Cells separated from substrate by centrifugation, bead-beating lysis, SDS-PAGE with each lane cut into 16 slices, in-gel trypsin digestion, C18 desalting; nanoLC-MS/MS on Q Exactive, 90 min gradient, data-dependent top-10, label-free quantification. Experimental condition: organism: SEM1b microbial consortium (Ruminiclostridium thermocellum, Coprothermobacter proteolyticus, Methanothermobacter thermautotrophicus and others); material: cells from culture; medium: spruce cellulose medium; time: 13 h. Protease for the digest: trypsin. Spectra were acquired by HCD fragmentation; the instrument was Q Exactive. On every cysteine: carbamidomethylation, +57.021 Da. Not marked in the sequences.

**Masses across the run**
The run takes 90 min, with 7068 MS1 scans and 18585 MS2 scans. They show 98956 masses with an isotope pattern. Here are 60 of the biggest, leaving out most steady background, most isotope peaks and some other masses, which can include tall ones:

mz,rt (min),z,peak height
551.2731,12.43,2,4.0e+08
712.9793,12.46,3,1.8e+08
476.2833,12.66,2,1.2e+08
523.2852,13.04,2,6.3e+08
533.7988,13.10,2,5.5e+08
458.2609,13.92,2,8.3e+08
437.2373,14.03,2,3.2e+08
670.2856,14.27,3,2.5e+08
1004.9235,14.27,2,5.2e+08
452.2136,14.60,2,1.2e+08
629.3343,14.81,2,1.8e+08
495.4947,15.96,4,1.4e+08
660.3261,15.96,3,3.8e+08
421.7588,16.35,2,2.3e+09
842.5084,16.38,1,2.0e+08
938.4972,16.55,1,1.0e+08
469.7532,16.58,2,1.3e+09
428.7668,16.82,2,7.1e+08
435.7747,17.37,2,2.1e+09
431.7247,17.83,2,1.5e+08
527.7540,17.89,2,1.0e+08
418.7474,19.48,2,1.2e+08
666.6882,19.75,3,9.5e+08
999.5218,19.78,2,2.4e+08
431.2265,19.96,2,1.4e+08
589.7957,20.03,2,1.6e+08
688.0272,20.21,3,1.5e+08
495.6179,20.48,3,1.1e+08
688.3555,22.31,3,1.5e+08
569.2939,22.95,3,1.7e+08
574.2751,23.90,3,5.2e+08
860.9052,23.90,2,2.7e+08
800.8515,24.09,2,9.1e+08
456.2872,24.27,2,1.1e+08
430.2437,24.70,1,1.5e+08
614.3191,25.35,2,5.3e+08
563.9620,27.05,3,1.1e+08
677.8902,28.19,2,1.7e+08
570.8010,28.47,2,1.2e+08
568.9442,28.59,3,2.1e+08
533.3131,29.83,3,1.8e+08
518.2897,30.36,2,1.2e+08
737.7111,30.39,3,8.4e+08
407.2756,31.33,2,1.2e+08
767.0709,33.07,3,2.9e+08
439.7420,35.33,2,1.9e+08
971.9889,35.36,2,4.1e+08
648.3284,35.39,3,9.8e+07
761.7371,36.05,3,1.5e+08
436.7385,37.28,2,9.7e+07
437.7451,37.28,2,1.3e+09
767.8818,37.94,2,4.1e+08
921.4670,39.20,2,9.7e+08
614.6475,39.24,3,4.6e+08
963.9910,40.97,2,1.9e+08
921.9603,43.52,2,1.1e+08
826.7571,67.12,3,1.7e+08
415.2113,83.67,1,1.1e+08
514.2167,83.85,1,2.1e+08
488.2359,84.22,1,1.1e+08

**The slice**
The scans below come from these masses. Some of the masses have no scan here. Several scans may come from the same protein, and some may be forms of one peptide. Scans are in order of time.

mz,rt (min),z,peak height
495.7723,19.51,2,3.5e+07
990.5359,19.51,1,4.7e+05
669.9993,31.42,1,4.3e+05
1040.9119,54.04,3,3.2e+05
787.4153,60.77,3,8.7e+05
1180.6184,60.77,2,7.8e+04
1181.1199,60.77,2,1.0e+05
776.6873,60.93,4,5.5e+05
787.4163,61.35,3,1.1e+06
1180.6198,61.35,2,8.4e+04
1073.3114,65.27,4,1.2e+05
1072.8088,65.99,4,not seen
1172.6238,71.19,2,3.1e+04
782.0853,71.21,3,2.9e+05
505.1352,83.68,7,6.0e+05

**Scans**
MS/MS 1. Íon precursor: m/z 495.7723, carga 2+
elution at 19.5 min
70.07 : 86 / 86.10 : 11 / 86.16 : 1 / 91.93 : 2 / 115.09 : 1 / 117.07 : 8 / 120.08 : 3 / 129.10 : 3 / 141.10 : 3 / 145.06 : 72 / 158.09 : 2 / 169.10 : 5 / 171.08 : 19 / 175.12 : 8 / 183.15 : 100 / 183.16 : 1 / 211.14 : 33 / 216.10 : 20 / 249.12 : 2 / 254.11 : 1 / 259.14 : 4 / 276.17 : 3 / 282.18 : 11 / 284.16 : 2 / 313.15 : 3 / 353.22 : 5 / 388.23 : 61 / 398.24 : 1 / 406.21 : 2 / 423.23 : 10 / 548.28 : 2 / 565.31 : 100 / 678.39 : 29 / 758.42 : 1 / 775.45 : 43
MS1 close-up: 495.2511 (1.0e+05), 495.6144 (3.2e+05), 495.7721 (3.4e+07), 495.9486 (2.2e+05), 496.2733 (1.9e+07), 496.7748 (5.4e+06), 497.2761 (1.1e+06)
Likeliest peptide: SGAPIAAFTR [0.99]
Source protein: Pyruvate/ketoisovalerate oxidoreductases common subunit gamma (COPRO5265_1199, B5Y9R0, Coprothermobacter proteolyticus)
Marked peaks: 70.07: imm. P | 86.10: imm. L/I | 117.07: a2 | 120.08: imm. F | 141.10: int(AP-CO) | 145.06: b2 | 158.09: y1-NH3 | 169.10: int(AP) | 175.12: y1 | 183.15: int(PI-CO) | 211.14: int(PI) | 216.10: b3 | 249.12: int(FT) | 259.14: y2-NH3 | 276.17: y2 | 282.18: int(API) | 313.15: b4 | 353.22: int(APIA) | 388.23: y7 2+ | 406.21: y3-NH3 | 423.23: y3 | 548.28: y5-NH3 | 565.31: y5 | 678.39: y6 | 758.42: y7-NH3 | 775.45: y7

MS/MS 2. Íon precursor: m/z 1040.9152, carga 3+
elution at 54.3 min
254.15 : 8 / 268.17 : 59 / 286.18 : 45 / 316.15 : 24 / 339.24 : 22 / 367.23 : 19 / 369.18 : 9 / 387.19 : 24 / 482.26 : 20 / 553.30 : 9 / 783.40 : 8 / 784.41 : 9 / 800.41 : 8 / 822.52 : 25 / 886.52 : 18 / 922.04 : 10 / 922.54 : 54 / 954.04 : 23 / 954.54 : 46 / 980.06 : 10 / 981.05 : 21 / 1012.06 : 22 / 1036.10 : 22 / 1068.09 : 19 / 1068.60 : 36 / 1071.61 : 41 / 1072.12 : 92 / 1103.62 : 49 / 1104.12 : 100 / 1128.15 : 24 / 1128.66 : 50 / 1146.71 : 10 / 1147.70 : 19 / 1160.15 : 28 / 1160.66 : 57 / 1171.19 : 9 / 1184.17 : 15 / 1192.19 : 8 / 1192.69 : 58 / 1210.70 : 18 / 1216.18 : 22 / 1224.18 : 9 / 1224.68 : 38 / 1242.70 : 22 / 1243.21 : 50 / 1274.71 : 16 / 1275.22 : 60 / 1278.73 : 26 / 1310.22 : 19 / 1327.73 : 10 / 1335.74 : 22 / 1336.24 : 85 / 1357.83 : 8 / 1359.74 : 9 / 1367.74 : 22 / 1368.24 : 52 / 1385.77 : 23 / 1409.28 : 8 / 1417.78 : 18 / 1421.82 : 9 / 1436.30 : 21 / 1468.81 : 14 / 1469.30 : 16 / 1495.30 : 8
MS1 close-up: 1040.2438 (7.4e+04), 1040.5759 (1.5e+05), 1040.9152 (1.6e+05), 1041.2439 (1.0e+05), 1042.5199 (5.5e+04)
Likeliest peptide: IATVDATQIALDCIGRPIPNIPIM(+15.99)GALIR picked at isotope +2 [0.90]
Source protein: Pyruvate/ketoisovalerate oxidoreductases common subunit gamma (COPRO5265_1199, B5Y9R0, Coprothermobacter proteolyticus)
Marked peaks: 268.17: b3-H2O | 286.18: b3 | 316.15: int(TVD) | 367.23: b4-H2O | 387.19: int(ATVD) | 482.26: b5-H2O | 553.30: b6-H2O | 800.41: b8 | 822.52: y8-CH4SO | 886.52: y8 | 922.04: y17-CH4SO 2+ | 922.54: y17-CH4SO 2+ 13C | 954.04: y17 2+ | 954.54: y17 2+ 13C | 1036.10: y19-CH4SO 2+ | 1068.09: y19 2+ | 1068.60: y19 2+ 13C | 1071.61: y20-CH4SO 2+ | 1072.12: y20-CH4SO 2+ 13C | 1103.62: y20 2+ | 1104.12: y20 2+ 13C | 1128.15: y21-CH4SO 2+ | 1128.66: y21-CH4SO 2+ 13C | 1160.15: y21 2+ | 1160.66: y21 2+ 13C | 1192.19: y22-CH4SO 2+ | 1192.69: y22-CH4SO 2+ 13C | 1210.70: y11 | 1224.18: y22 2+ | 1224.68: y22 2+ 13C | 1242.70: y23-CH4SO 2+ | 1243.21: y23-CH4SO 2+ 13C | 1274.71: y23 2+ | 1275.22: y23 2+ 13C | 1310.22: y24 2+ | 1335.74: y25-CH4SO 2+ | 1336.24: y25-CH4SO 2+ 13C | 1367.74: y25 2+ | 1368.24: y25 2+ 13C

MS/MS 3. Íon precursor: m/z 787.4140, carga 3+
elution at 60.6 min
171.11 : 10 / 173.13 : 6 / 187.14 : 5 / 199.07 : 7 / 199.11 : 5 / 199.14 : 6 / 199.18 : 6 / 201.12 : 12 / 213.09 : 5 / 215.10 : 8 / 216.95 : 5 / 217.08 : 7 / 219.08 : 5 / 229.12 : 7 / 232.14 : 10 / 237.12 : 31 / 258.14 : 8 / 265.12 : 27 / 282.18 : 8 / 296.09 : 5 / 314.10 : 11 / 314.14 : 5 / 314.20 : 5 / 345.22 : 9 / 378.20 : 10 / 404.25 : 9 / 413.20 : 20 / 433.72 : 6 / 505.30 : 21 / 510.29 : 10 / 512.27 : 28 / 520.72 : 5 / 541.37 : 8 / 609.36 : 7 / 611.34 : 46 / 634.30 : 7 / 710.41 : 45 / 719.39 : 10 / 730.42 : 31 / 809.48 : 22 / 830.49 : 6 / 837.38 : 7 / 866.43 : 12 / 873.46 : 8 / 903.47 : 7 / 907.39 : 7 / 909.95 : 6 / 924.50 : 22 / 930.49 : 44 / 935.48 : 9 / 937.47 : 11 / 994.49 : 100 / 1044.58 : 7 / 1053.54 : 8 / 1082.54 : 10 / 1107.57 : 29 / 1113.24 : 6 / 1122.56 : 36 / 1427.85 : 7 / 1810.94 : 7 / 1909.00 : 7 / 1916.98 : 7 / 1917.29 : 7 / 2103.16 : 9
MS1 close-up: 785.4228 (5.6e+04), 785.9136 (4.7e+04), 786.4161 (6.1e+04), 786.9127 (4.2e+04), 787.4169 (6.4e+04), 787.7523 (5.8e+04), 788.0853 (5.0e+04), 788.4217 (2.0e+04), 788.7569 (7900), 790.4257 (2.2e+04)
Likeliest peptide: TPDVVVVVDESLIGAM(+15.99)DVTSGLK [0.99]
Source protein: Pyruvate/ketoisovalerate oxidoreductases common subunit gamma (COPRO5265_1199, B5Y9R0, Coprothermobacter proteolyticus)
Marked peaks: 171.11: a2 | 173.13: int(SL-CO) | 199.07: int(ES-H2O) | 199.11: b2 | 199.14: int(VV) | 201.12: int(SL) | 213.09: int(PD) | 215.10: int(DV) | 217.08: int(ES) | 219.08: int(AM(+15.99)) | 258.14: int(SGL) | 314.14: b3 | 404.25: y4 | 413.20: b4 | 433.72: y8 2+ | 505.30: y5 | 510.29: int(PDVVV) | 512.27: b5 | 609.36: int(PDVVVV) | 611.34: b6 | 710.41: b7 | 719.39: y7 | 809.48: b8 | 866.43: y8 | 873.46: y9-CH4SO | 924.50: b9 | 930.49: y10-CH4SO | 937.47: y9 | 994.49: y10 | 1053.54: b10 | 1107.57: y11 | 1122.56: b11-H2O

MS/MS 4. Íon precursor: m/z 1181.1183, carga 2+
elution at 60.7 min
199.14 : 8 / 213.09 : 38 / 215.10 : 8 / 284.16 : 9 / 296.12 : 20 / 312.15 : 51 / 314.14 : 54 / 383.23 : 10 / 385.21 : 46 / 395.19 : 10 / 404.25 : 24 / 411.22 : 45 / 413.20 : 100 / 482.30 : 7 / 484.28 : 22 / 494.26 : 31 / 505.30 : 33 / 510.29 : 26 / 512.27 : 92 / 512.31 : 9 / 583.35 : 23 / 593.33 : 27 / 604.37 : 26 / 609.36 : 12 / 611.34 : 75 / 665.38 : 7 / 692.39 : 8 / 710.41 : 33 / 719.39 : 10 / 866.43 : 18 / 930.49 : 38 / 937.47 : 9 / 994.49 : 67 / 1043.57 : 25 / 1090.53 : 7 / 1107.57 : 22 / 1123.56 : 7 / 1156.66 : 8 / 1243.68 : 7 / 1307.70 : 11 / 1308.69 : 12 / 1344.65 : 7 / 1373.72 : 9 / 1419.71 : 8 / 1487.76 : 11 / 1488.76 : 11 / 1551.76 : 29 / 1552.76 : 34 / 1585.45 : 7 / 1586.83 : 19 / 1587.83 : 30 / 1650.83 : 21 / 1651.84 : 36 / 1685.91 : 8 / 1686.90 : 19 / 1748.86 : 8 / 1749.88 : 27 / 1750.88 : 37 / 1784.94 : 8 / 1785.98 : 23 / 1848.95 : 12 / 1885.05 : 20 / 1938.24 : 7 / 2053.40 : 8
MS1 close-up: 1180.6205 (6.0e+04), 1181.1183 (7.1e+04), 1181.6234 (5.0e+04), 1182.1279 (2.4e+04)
Likeliest peptide: TPDVVVVVDESLIGAM(+15.99)DVTSGLK picked at isotope +1 [0.99]
Source protein: Pyruvate/ketoisovalerate oxidoreductases common subunit gamma (COPRO5265_1199, B5Y9R0, Coprothermobacter proteolyticus)
Marked peaks: 199.14: int(VV) | 213.09: int(PD) | 215.10: int(DV) | 296.12: b3-H2O | 312.15: int(PDV) | 314.14: b3 | 385.21: a4 | 395.19: b4-H2O | 404.25: y4 | 411.22: int(PDVV) | 413.20: b4 | 484.28: a5 | 494.26: b5-H2O | 505.30: y5 | 510.29: int(PDVVV) | 512.27: b5 | 583.35: a6 | 593.33: b6-H2O | 604.37: y6 | 609.36: int(PDVVVV) | 611.34: b6 | 692.39: b7-H2O | 710.41: b7 | 719.39: y7 | 866.43: y8 | 930.49: y10-CH4SO | 937.47: y9 | 994.49: y10 | 1043.57: y11-CH4SO | 1107.57: y11 | 1156.66: y12-CH4SO | 1307.70: y13 | 1308.69: y13 13C | 1419.71: y14-NH3 | 1487.76: y15-CH4SO | 1488.76: y15-CH4SO 13C | 1551.76: y15 | 1552.76: y15 13C | 1586.83: y16-CH4SO | 1587.83: y16-CH4SO 13C | 1650.83: y16 | 1651.84: y16 13C | 1749.88: y17 | 1750.88: y17 13C | 1848.95: y18

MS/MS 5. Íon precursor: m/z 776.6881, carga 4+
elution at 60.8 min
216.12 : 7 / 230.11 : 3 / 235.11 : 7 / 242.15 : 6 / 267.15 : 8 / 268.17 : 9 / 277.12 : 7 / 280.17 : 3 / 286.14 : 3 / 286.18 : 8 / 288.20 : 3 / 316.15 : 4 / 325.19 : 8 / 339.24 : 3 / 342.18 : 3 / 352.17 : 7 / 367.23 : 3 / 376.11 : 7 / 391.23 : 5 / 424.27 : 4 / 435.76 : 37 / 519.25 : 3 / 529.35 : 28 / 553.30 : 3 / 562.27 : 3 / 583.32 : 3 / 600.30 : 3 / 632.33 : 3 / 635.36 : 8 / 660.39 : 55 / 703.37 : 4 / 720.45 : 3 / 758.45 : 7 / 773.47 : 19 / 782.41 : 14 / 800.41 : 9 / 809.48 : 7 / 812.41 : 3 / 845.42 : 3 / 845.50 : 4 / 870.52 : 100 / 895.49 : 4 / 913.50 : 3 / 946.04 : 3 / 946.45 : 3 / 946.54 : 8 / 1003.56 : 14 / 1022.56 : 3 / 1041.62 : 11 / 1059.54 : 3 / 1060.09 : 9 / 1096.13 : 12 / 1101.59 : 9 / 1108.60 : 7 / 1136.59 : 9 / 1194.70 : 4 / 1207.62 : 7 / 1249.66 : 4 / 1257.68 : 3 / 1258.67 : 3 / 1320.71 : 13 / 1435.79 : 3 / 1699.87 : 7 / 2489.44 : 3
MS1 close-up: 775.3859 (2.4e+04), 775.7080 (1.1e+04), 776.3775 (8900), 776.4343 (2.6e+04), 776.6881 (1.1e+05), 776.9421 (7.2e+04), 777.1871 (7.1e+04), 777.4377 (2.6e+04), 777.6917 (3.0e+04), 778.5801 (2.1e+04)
Likeliest peptide: IATVDATQIALDCIGRPIPNIPIMGALIR picked at isotope +1 [0.90]
Source protein: Pyruvate/ketoisovalerate oxidoreductases common subunit gamma (COPRO5265_1199, B5Y9R0, Coprothermobacter proteolyticus)
Marked peaks: 230.11: int(TQ) | 242.15: int(QI) | 268.17: b3-H2O | 286.14: int(VDA) | 286.18: b3 | 288.20: y2 | 316.15: int(TVD) | 325.19: int(IPN) | 342.18: int(PIM) | 367.23: b4-H2O | 424.27: int(IGRP) | 435.76: y8 2+ | 529.35: y5 | 553.30: b6-H2O | 583.32: int(PIMGAL) | 660.39: y6 | 773.47: y7 | 782.41: b8-H2O | 800.41: b8 | 809.48: y15 2+ | 870.52: y8 | 895.49: b9-H2O | 913.50: b9 | 946.04: y17 2+ | 946.54: y17 2+ 13C | 1060.09: y19 2+ | 1108.60: b21-NH3 2+ | 1194.70: y11

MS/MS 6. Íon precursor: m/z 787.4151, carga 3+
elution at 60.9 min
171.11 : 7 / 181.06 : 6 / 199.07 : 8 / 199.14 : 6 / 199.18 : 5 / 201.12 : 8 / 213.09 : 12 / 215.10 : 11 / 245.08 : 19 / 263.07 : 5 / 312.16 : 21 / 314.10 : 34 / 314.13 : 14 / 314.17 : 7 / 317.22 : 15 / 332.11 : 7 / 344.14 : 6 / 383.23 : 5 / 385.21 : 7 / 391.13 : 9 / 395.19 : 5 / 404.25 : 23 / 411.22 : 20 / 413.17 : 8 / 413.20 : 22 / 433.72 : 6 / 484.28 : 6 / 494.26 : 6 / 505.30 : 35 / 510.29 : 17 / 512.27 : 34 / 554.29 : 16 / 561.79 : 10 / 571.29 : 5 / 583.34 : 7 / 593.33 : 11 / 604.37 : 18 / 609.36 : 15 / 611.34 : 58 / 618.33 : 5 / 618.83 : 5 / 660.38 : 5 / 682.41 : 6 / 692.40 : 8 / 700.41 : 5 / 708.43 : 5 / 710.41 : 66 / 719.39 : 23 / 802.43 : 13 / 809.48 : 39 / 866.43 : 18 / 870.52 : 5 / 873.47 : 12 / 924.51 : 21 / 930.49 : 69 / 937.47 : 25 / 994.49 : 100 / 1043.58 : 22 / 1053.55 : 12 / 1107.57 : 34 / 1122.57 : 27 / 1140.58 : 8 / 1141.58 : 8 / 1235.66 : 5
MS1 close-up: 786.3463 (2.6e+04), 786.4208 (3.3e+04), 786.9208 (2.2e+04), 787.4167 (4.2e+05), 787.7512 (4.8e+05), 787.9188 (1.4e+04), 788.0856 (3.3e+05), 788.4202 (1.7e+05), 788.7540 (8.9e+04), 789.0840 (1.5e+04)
Same precursor as scan 3 and at about the same time. The peaks in common include that scan's y4, y5, y7, y8, y8 2+, y9, y10 and y11.
Likeliest peptide: TPDVVVVVDESLIGAM(+15.99)DVTSGLK [0.99]
Source protein: Pyruvate/ketoisovalerate oxidoreductases common subunit gamma (COPRO5265_1199, B5Y9R0, Coprothermobacter proteolyticus)
Marked peaks: 171.11: a2 | 199.14: int(VV) | 201.12: int(SL) | 213.09: int(PD) | 215.10: int(DV) | 245.08: int(DE) | 263.07: int(M(+15.99)D) | 312.16: int(PDV) | 314.10: int(DES-H2O) | 314.13: b3 | 314.17: int(DVV) | 317.22: y3 | 332.11: int(DES) | 344.14: int(VDE) | 385.21: a4 | 391.13: int(GAM(+15.99)D) | 395.19: b4-H2O | 404.25: y4 | 411.22: int(PDVV) | 413.20: b4 | 433.72: y8 2+ | 484.28: a5 | 494.26: b5-H2O | 505.30: y5 | 510.29: int(PDVVV) | 512.27: b5 | 554.29: y11 2+ | 583.34: a6 | 593.33: b6-H2O | 604.37: y6 | 609.36: int(PDVVVV) | 611.34: b6 | 682.41: a7 | 692.40: b7-H2O | 710.41: b7 | 719.39: y7 | 802.43: y8-CH4SO | 809.48: b8 | 866.43: y8 | 873.47: y9-CH4SO | 924.51: b9 | 930.49: y10-CH4SO | 937.47: y9 | 994.49: y10 | 1043.58: y11-CH4SO | 1053.55: b10 | 1107.57: y11 | 1122.57: b11-H2O | 1140.58: b11 | 1141.58: b11 13C | 1235.66: b12-H2O

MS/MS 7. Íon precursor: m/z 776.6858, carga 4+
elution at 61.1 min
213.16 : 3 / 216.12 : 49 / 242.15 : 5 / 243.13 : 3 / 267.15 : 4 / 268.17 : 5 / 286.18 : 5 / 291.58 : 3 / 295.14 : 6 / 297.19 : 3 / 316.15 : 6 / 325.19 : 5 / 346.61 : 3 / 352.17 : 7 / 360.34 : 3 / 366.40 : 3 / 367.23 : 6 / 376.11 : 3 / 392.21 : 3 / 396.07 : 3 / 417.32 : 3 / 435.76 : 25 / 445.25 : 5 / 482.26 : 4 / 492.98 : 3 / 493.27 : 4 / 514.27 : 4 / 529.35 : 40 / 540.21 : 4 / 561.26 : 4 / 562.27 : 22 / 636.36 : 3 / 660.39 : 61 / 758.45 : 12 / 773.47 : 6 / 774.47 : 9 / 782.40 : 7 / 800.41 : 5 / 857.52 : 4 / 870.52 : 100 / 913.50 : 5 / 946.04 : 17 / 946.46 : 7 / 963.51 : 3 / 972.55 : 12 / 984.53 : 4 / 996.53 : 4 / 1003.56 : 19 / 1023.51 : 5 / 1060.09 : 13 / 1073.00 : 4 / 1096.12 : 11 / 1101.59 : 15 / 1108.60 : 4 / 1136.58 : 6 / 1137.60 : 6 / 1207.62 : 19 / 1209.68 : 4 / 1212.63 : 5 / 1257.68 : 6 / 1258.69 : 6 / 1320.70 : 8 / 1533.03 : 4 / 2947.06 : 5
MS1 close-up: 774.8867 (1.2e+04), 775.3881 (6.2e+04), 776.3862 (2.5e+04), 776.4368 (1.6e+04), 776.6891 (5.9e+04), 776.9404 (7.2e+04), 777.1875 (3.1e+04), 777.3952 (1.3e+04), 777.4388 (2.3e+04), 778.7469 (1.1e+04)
Likeliest peptide: IATVDATQIALDCIGRPIPNIPIMGALIR picked at isotope +1 [0.90]
Source protein: Pyruvate/ketoisovalerate oxidoreductases common subunit gamma (COPRO5265_1199, B5Y9R0, Coprothermobacter proteolyticus)
Marked peaks: 242.15: int(QI) | 268.17: b3-H2O | 286.18: b3 | 316.15: int(TVD) | 325.19: int(IPN) | 367.23: b4-H2O | 435.76: y8 2+ | 482.26: b5-H2O | 529.35: y5 | 660.39: y6 | 773.47: y7 | 774.47: y7 13C | 782.40: b8-H2O | 800.41: b8 | 857.52: y16-NH3 2+ | 870.52: y8 | 913.50: b9 | 946.04: y17 2+ | 984.53: b10 | 1003.56: b19 2+ | 1060.09: y19 2+ | 1108.60: b21-NH3 2+ | 1212.63: b12

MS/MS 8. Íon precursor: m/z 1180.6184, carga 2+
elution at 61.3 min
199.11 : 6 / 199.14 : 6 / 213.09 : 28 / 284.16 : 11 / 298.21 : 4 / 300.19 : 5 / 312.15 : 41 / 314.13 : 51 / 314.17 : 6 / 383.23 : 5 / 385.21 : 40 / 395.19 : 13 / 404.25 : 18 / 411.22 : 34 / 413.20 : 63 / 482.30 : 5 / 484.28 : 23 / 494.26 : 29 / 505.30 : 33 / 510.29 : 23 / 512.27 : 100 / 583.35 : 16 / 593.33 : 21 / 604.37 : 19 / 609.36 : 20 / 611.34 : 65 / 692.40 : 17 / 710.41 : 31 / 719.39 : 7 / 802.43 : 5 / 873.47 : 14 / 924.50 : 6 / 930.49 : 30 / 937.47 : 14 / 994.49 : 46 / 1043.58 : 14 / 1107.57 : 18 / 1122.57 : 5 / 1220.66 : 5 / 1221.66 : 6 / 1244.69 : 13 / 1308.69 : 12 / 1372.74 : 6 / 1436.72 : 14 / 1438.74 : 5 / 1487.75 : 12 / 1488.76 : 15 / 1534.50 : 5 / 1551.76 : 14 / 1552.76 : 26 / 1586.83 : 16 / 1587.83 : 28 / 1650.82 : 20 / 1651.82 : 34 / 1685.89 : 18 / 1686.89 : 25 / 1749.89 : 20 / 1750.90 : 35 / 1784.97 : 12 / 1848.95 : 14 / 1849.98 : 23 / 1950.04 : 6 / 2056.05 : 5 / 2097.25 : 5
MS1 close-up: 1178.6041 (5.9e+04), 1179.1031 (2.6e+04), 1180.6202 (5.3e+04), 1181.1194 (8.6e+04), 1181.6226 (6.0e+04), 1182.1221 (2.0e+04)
Same neutral mass as scan 6, in a different charge state and at about the same time. Shared peaks include that scan's b9, y4, y5, y6, y7, y9, y10 and y11.
Likeliest peptide: TPDVVVVVDESLIGAM(+15.99)DVTSGLK [0.99]
Source protein: Pyruvate/ketoisovalerate oxidoreductases common subunit gamma (COPRO5265_1199, B5Y9R0, Coprothermobacter proteolyticus)
Marked peaks: 199.11: b2 | 199.14: int(VV) | 213.09: int(PD) | 298.21: int(VVV) | 300.19: y3-NH3 | 312.15: int(PDV) | 314.13: b3 | 314.17: int(DVV) | 385.21: a4 | 395.19: b4-H2O | 404.25: y4 | 411.22: int(PDVV) | 413.20: b4 | 484.28: a5 | 494.26: b5-H2O | 505.30: y5 | 510.29: int(PDVVV) | 512.27: b5 | 583.35: a6 | 593.33: b6-H2O | 604.37: y6 | 609.36: int(PDVVVV) | 611.34: b6 | 692.40: b7-H2O | 710.41: b7 | 719.39: y7 | 802.43: y8-CH4SO | 873.47: y9-CH4SO | 924.50: b9 | 930.49: y10-CH4SO | 937.47: y9 | 994.49: y10 | 1043.58: y11-CH4SO | 1107.57: y11 | 1122.57: b11-H2O | 1220.66: y12 | 1221.66: y12 13C | 1372.74: y14-CH4SO | 1436.72: y14 | 1487.75: y15-CH4SO | 1488.76: y15-CH4SO 13C | 1551.76: y15 | 1552.76: y15 13C | 1586.83: y16-CH4SO | 1587.83: y16-CH4SO 13C | 1650.82: y16 | 1651.82: y16 13C | 1685.89: y17-CH4SO | 1686.89: y17-CH4SO 13C | 1749.89: y17 | 1750.90: y17 13C | 1784.97: y18-CH4SO | 1848.95: y18

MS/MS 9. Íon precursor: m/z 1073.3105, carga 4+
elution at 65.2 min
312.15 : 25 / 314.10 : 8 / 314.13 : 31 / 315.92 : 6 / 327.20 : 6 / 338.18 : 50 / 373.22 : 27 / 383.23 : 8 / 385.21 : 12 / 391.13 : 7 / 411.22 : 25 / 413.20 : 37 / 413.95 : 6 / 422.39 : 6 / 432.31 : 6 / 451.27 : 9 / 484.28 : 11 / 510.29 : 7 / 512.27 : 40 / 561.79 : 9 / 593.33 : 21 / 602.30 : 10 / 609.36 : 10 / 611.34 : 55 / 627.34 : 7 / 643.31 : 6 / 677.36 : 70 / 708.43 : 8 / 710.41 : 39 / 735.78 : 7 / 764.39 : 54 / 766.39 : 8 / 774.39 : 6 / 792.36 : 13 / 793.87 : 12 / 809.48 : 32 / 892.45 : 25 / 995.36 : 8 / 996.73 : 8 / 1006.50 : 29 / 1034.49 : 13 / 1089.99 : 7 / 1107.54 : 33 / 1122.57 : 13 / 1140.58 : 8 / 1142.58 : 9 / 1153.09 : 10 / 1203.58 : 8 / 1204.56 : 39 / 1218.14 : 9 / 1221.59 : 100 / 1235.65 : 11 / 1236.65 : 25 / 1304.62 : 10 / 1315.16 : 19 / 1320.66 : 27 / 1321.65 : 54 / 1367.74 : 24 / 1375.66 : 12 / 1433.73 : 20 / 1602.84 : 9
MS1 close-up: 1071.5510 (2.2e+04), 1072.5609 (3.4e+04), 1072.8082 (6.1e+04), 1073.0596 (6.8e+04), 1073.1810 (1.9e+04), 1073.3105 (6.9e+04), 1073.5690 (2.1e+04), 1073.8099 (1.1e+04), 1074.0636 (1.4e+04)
Likeliest peptide: TPDVVVVVDESLIGAM(+15.99)DVTSGLKENGILLVNSNQSPEIYR picked at isotope +3 [0.60]; alternatively TPDVVVVVDESLIGAM(+15.99)DVTSGLKEN(+0.98)GILLVNSNQSPEIYR picked at isotope +2 [0.25]; alternatively TPDVVVVVDESLIGAM(+15.99)DVTSGLKENGILLVN(+0.98)SNQSPEIYR picked at isotope +2 [0.05]
Deamidation and a 13C precursor both add about 1 Da.
Source protein: Pyruvate/ketoisovalerate oxidoreductases common subunit gamma (COPRO5265_1199, B5Y9R0, Coprothermobacter proteolyticus)
Marked peaks for the first candidate: 312.15: int(PDV) | 314.13: b3 | 327.20: int(LVN) | 338.18: y2 | 385.21: a4 | 391.13: int(GAM(+15.99)D) | 411.22: int(PDVV) | 413.20: b4 | 451.27: y3 | 484.28: a5 | 510.29: int(PDVVV) | 512.27: b5 | 593.33: b6-H2O | 609.36: int(PDVVVV) | 611.34: b6 | 677.36: y5 | 710.41: b7 | 764.39: y6 | 809.48: b8 | 892.45: y7 | 1006.50: y8 | 1122.57: b11-H2O | 1140.58: b11 | 1235.65: b12-H2O | 1236.65: b12-H2O 13C | 1321.65: b26 2+

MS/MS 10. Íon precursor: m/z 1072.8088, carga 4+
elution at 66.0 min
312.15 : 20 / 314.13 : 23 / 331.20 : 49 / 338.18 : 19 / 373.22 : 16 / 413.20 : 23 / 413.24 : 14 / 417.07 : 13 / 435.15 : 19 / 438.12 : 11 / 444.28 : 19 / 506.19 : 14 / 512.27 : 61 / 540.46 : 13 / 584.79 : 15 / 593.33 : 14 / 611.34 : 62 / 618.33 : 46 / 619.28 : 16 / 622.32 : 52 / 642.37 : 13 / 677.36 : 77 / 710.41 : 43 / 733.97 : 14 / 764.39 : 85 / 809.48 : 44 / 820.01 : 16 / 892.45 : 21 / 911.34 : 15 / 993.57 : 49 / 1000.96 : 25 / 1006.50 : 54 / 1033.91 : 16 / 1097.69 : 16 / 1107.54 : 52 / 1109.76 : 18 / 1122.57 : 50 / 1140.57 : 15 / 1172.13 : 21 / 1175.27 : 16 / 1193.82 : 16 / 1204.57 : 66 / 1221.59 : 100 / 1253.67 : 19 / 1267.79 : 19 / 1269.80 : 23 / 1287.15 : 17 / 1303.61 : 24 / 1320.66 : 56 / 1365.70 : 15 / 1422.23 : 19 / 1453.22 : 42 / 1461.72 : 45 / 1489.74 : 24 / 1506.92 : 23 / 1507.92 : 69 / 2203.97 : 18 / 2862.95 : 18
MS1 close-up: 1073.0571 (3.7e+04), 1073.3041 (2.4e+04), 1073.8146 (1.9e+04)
Compared with scan 6, the neutral mass is about 1927.98 Da heavier. Shared peaks include that scan's b3, b4, b5, b6, b7, b8 and b11.
Likeliest peptide: TPDVVVVVDESLIGAM(+15.99)DVTSGLKEN(+0.98)GILLVNSNQSPEIYR [0.60]; alternatively TPDVVVVVDESLIGAM(+15.99)DVTSGLKENGILLVNSNQSPEIYR picked at isotope +1 [0.20]; alternatively TPDVVVVVDESLIGAM(+15.99)DVTSGLKENGILLVN(+0.98)SNQSPEIYR [0.10]
Deamidation and a 13C precursor both add about 1 Da.
Source protein: Pyruvate/ketoisovalerate oxidoreductases common subunit gamma (COPRO5265_1199, B5Y9R0, Coprothermobacter proteolyticus)
Marked peaks for the first candidate: 312.15: int(PDV) | 314.13: b3 | 338.18: y2 | 413.20: b4 | 413.24: int(DVVV) | 512.27: b5 | 593.33: b6-H2O | 611.34: b6 | 677.36: y5 | 710.41: b7 | 764.39: y6 | 809.48: b8 | 892.45: y7 | 1006.50: y8 | 1122.57: b11-H2O | 1140.57: b11 | 1253.67: b12 | 1453.22: y27-NH3 2+ | 1461.72: y27 2+

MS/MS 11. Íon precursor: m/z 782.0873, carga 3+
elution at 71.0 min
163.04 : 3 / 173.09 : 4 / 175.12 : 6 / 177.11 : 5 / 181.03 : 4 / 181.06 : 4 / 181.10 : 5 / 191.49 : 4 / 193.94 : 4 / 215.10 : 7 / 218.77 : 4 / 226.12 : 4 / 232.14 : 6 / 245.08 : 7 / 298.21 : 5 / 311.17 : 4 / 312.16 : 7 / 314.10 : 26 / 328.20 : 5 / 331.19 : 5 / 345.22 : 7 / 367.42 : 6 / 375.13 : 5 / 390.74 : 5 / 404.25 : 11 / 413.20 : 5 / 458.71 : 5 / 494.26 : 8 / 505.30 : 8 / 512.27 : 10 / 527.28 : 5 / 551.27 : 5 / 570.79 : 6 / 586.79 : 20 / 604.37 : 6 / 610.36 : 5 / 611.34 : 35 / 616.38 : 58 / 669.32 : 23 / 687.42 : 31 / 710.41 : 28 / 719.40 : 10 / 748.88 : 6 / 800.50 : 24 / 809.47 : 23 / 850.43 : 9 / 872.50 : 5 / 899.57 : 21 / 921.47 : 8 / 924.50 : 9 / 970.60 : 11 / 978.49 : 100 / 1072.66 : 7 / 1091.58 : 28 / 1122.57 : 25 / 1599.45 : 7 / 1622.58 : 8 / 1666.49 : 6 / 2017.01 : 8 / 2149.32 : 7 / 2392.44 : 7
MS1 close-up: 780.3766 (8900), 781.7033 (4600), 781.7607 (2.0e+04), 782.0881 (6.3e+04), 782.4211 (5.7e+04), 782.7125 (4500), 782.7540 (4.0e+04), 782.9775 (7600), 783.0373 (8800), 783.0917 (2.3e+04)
Relative to scan 3, this peptide measures about 15.98 Da lighter. The peaks in common include that scan's b5, b6, b7, b8, b9, y4, y5 and y7. Moved by the same mass: that scan's y8 to 850.43, y9 to 921.47, y10 to 978.49, y11 to 1091.58.
Likeliest peptide: TPDVVVVVDESLIGAMDVTSGLK [0.99]
Source protein: Pyruvate/ketoisovalerate oxidoreductases common subunit gamma (COPRO5265_1199, B5Y9R0, Coprothermobacter proteolyticus)
Marked peaks: 181.10: b2-H2O | 215.10: int(DV) | 245.08: int(DE) | 298.21: int(VVV) | 312.16: int(PDV) | 375.13: int(GAMD) | 404.25: y4 | 413.20: b4 | 494.26: b5-H2O | 505.30: y5 | 512.27: b5 | 604.37: y6 | 611.34: b6 | 710.41: b7 | 719.40: y7 | 809.47: b8 | 850.43: y8 | 921.47: y9 | 924.50: b9 | 978.49: y10 | 1091.58: y11 | 1122.57: b11-H2O

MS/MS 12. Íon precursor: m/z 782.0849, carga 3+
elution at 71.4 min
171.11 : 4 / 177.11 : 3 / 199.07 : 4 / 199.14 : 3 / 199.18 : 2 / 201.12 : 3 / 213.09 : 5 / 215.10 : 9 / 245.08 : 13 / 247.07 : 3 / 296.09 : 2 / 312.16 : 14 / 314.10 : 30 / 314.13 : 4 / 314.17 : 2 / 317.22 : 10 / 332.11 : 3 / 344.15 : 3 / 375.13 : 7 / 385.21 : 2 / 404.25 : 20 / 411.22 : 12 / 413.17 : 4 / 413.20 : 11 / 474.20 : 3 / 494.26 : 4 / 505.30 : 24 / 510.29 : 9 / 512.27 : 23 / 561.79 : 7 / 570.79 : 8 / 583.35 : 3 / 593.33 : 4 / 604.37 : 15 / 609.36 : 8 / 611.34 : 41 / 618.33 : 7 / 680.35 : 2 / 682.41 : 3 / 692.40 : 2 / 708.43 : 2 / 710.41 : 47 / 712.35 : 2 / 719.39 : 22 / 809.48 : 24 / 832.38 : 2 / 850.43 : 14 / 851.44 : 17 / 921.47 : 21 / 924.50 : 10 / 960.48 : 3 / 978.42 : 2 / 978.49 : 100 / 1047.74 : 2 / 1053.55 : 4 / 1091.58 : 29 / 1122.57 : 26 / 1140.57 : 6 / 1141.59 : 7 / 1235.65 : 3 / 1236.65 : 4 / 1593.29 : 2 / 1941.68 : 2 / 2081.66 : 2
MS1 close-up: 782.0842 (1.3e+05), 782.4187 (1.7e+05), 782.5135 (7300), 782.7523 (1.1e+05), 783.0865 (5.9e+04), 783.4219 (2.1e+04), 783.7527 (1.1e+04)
The same precursor as scan 11 and at about the same time. Recurring here: that scan's y4, y5, y6, y7, y8, y9, y10 and y11.
Likeliest peptide: TPDVVVVVDESLIGAMDVTSGLK [0.99]
Source protein: Pyruvate/ketoisovalerate oxidoreductases common subunit gamma (COPRO5265_1199, B5Y9R0, Coprothermobacter proteolyticus)
Marked peaks: 171.11: a2 | 199.14: int(VV) | 201.12: int(SL) | 213.09: int(PD) | 215.10: int(DV) | 245.08: int(DE) | 247.07: int(MD) | 312.16: int(PDV) | 314.10: int(DES-H2O) | 314.13: b3 | 314.17: int(DVV) | 317.22: y3 | 332.11: int(DES) | 344.15: int(VDE) | 375.13: int(GAMD) | 385.21: a4 | 404.25: y4 | 411.22: int(PDVV) | 413.20: b4 | 494.26: b5-H2O | 505.30: y5 | 510.29: int(PDVVV) | 512.27: b5 | 583.35: a6 | 593.33: b6-H2O | 604.37: y6 | 609.36: int(PDVVVV) | 611.34: b6 | 682.41: a7 | 692.40: b7-H2O | 710.41: b7 | 719.39: y7 | 809.48: b8 | 850.43: y8 | 921.47: y9 | 924.50: b9 | 960.48: y10-H2O | 978.49: y10 | 1053.55: b10 | 1091.58: y11 | 1122.57: b11-H2O | 1140.57: b11 | 1141.59: b11 13C | 1235.65: b12-H2O | 1236.65: b12-H2O 13C

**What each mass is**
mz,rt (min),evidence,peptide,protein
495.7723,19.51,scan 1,SGAPIAAFTR,Pyruvate/ketoisovalerate oxidoreductases common subunit gamma (B5Y9R0)
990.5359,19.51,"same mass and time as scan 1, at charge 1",SGAPIAAFTR,Pyruvate/ketoisovalerate oxidoreductases common subunit gamma (B5Y9R0)
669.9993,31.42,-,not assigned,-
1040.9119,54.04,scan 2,IATVDATQIALDCIGRPIPNIPIM(+15.99)GALIR picked at isotope +2,Pyruvate/ketoisovalerate oxidoreductases common subunit gamma (B5Y9R0)
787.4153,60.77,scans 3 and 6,TPDVVVVVDESLIGAM(+15.99)DVTSGLK,Pyruvate/ketoisovalerate oxidoreductases common subunit gamma (B5Y9R0)
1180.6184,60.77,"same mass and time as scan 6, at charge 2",TPDVVVVVDESLIGAM(+15.99)DVTSGLK,Pyruvate/ketoisovalerate oxidoreductases common subunit gamma (B5Y9R0)
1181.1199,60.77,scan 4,TPDVVVVVDESLIGAM(+15.99)DVTSGLK picked at isotope +1,Pyruvate/ketoisovalerate oxidoreductases common subunit gamma (B5Y9R0)
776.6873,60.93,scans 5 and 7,IATVDATQIALDCIGRPIPNIPIMGALIR picked at isotope +1,Pyruvate/ketoisovalerate oxidoreductases common subunit gamma (B5Y9R0)
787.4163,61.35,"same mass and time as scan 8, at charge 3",TPDVVVVVDESLIGAM(+15.99)DVTSGLK,Pyruvate/ketoisovalerate oxidoreductases common subunit gamma (B5Y9R0)
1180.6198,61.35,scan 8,TPDVVVVVDESLIGAM(+15.99)DVTSGLK,Pyruvate/ketoisovalerate oxidoreductases common subunit gamma (B5Y9R0)
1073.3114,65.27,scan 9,TPDVVVVVDESLIGAM(+15.99)DVTSGLKENGILLVNSNQSPEIYR picked at isotope +3 (uncertain),Pyruvate/ketoisovalerate oxidoreductases common subunit gamma (B5Y9R0)
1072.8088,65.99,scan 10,TPDVVVVVDESLIGAM(+15.99)DVTSGLKEN(+0.98)GILLVNSNQSPEIYR (uncertain),Pyruvate/ketoisovalerate oxidoreductases common subunit gamma (B5Y9R0)
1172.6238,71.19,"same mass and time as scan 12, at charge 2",TPDVVVVVDESLIGAMDVTSGLK,Pyruvate/ketoisovalerate oxidoreductases common subunit gamma (B5Y9R0)
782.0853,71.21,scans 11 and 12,TPDVVVVVDESLIGAMDVTSGLK,Pyruvate/ketoisovalerate oxidoreductases common subunit gamma (B5Y9R0)
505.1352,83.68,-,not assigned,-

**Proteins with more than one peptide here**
- Scans 1, 2, 3, 4, 5, 6, 7, 8, 9, 10, 11 and 12: 4 peptides of Pyruvate/ketoisovalerate oxidoreductases common subunit gamma (COPRO5265_1199, B5Y9R0, Coprothermobacter proteolyticus). These scans cover residues 46-55, 69-108 and 118-146 of its 190 residues.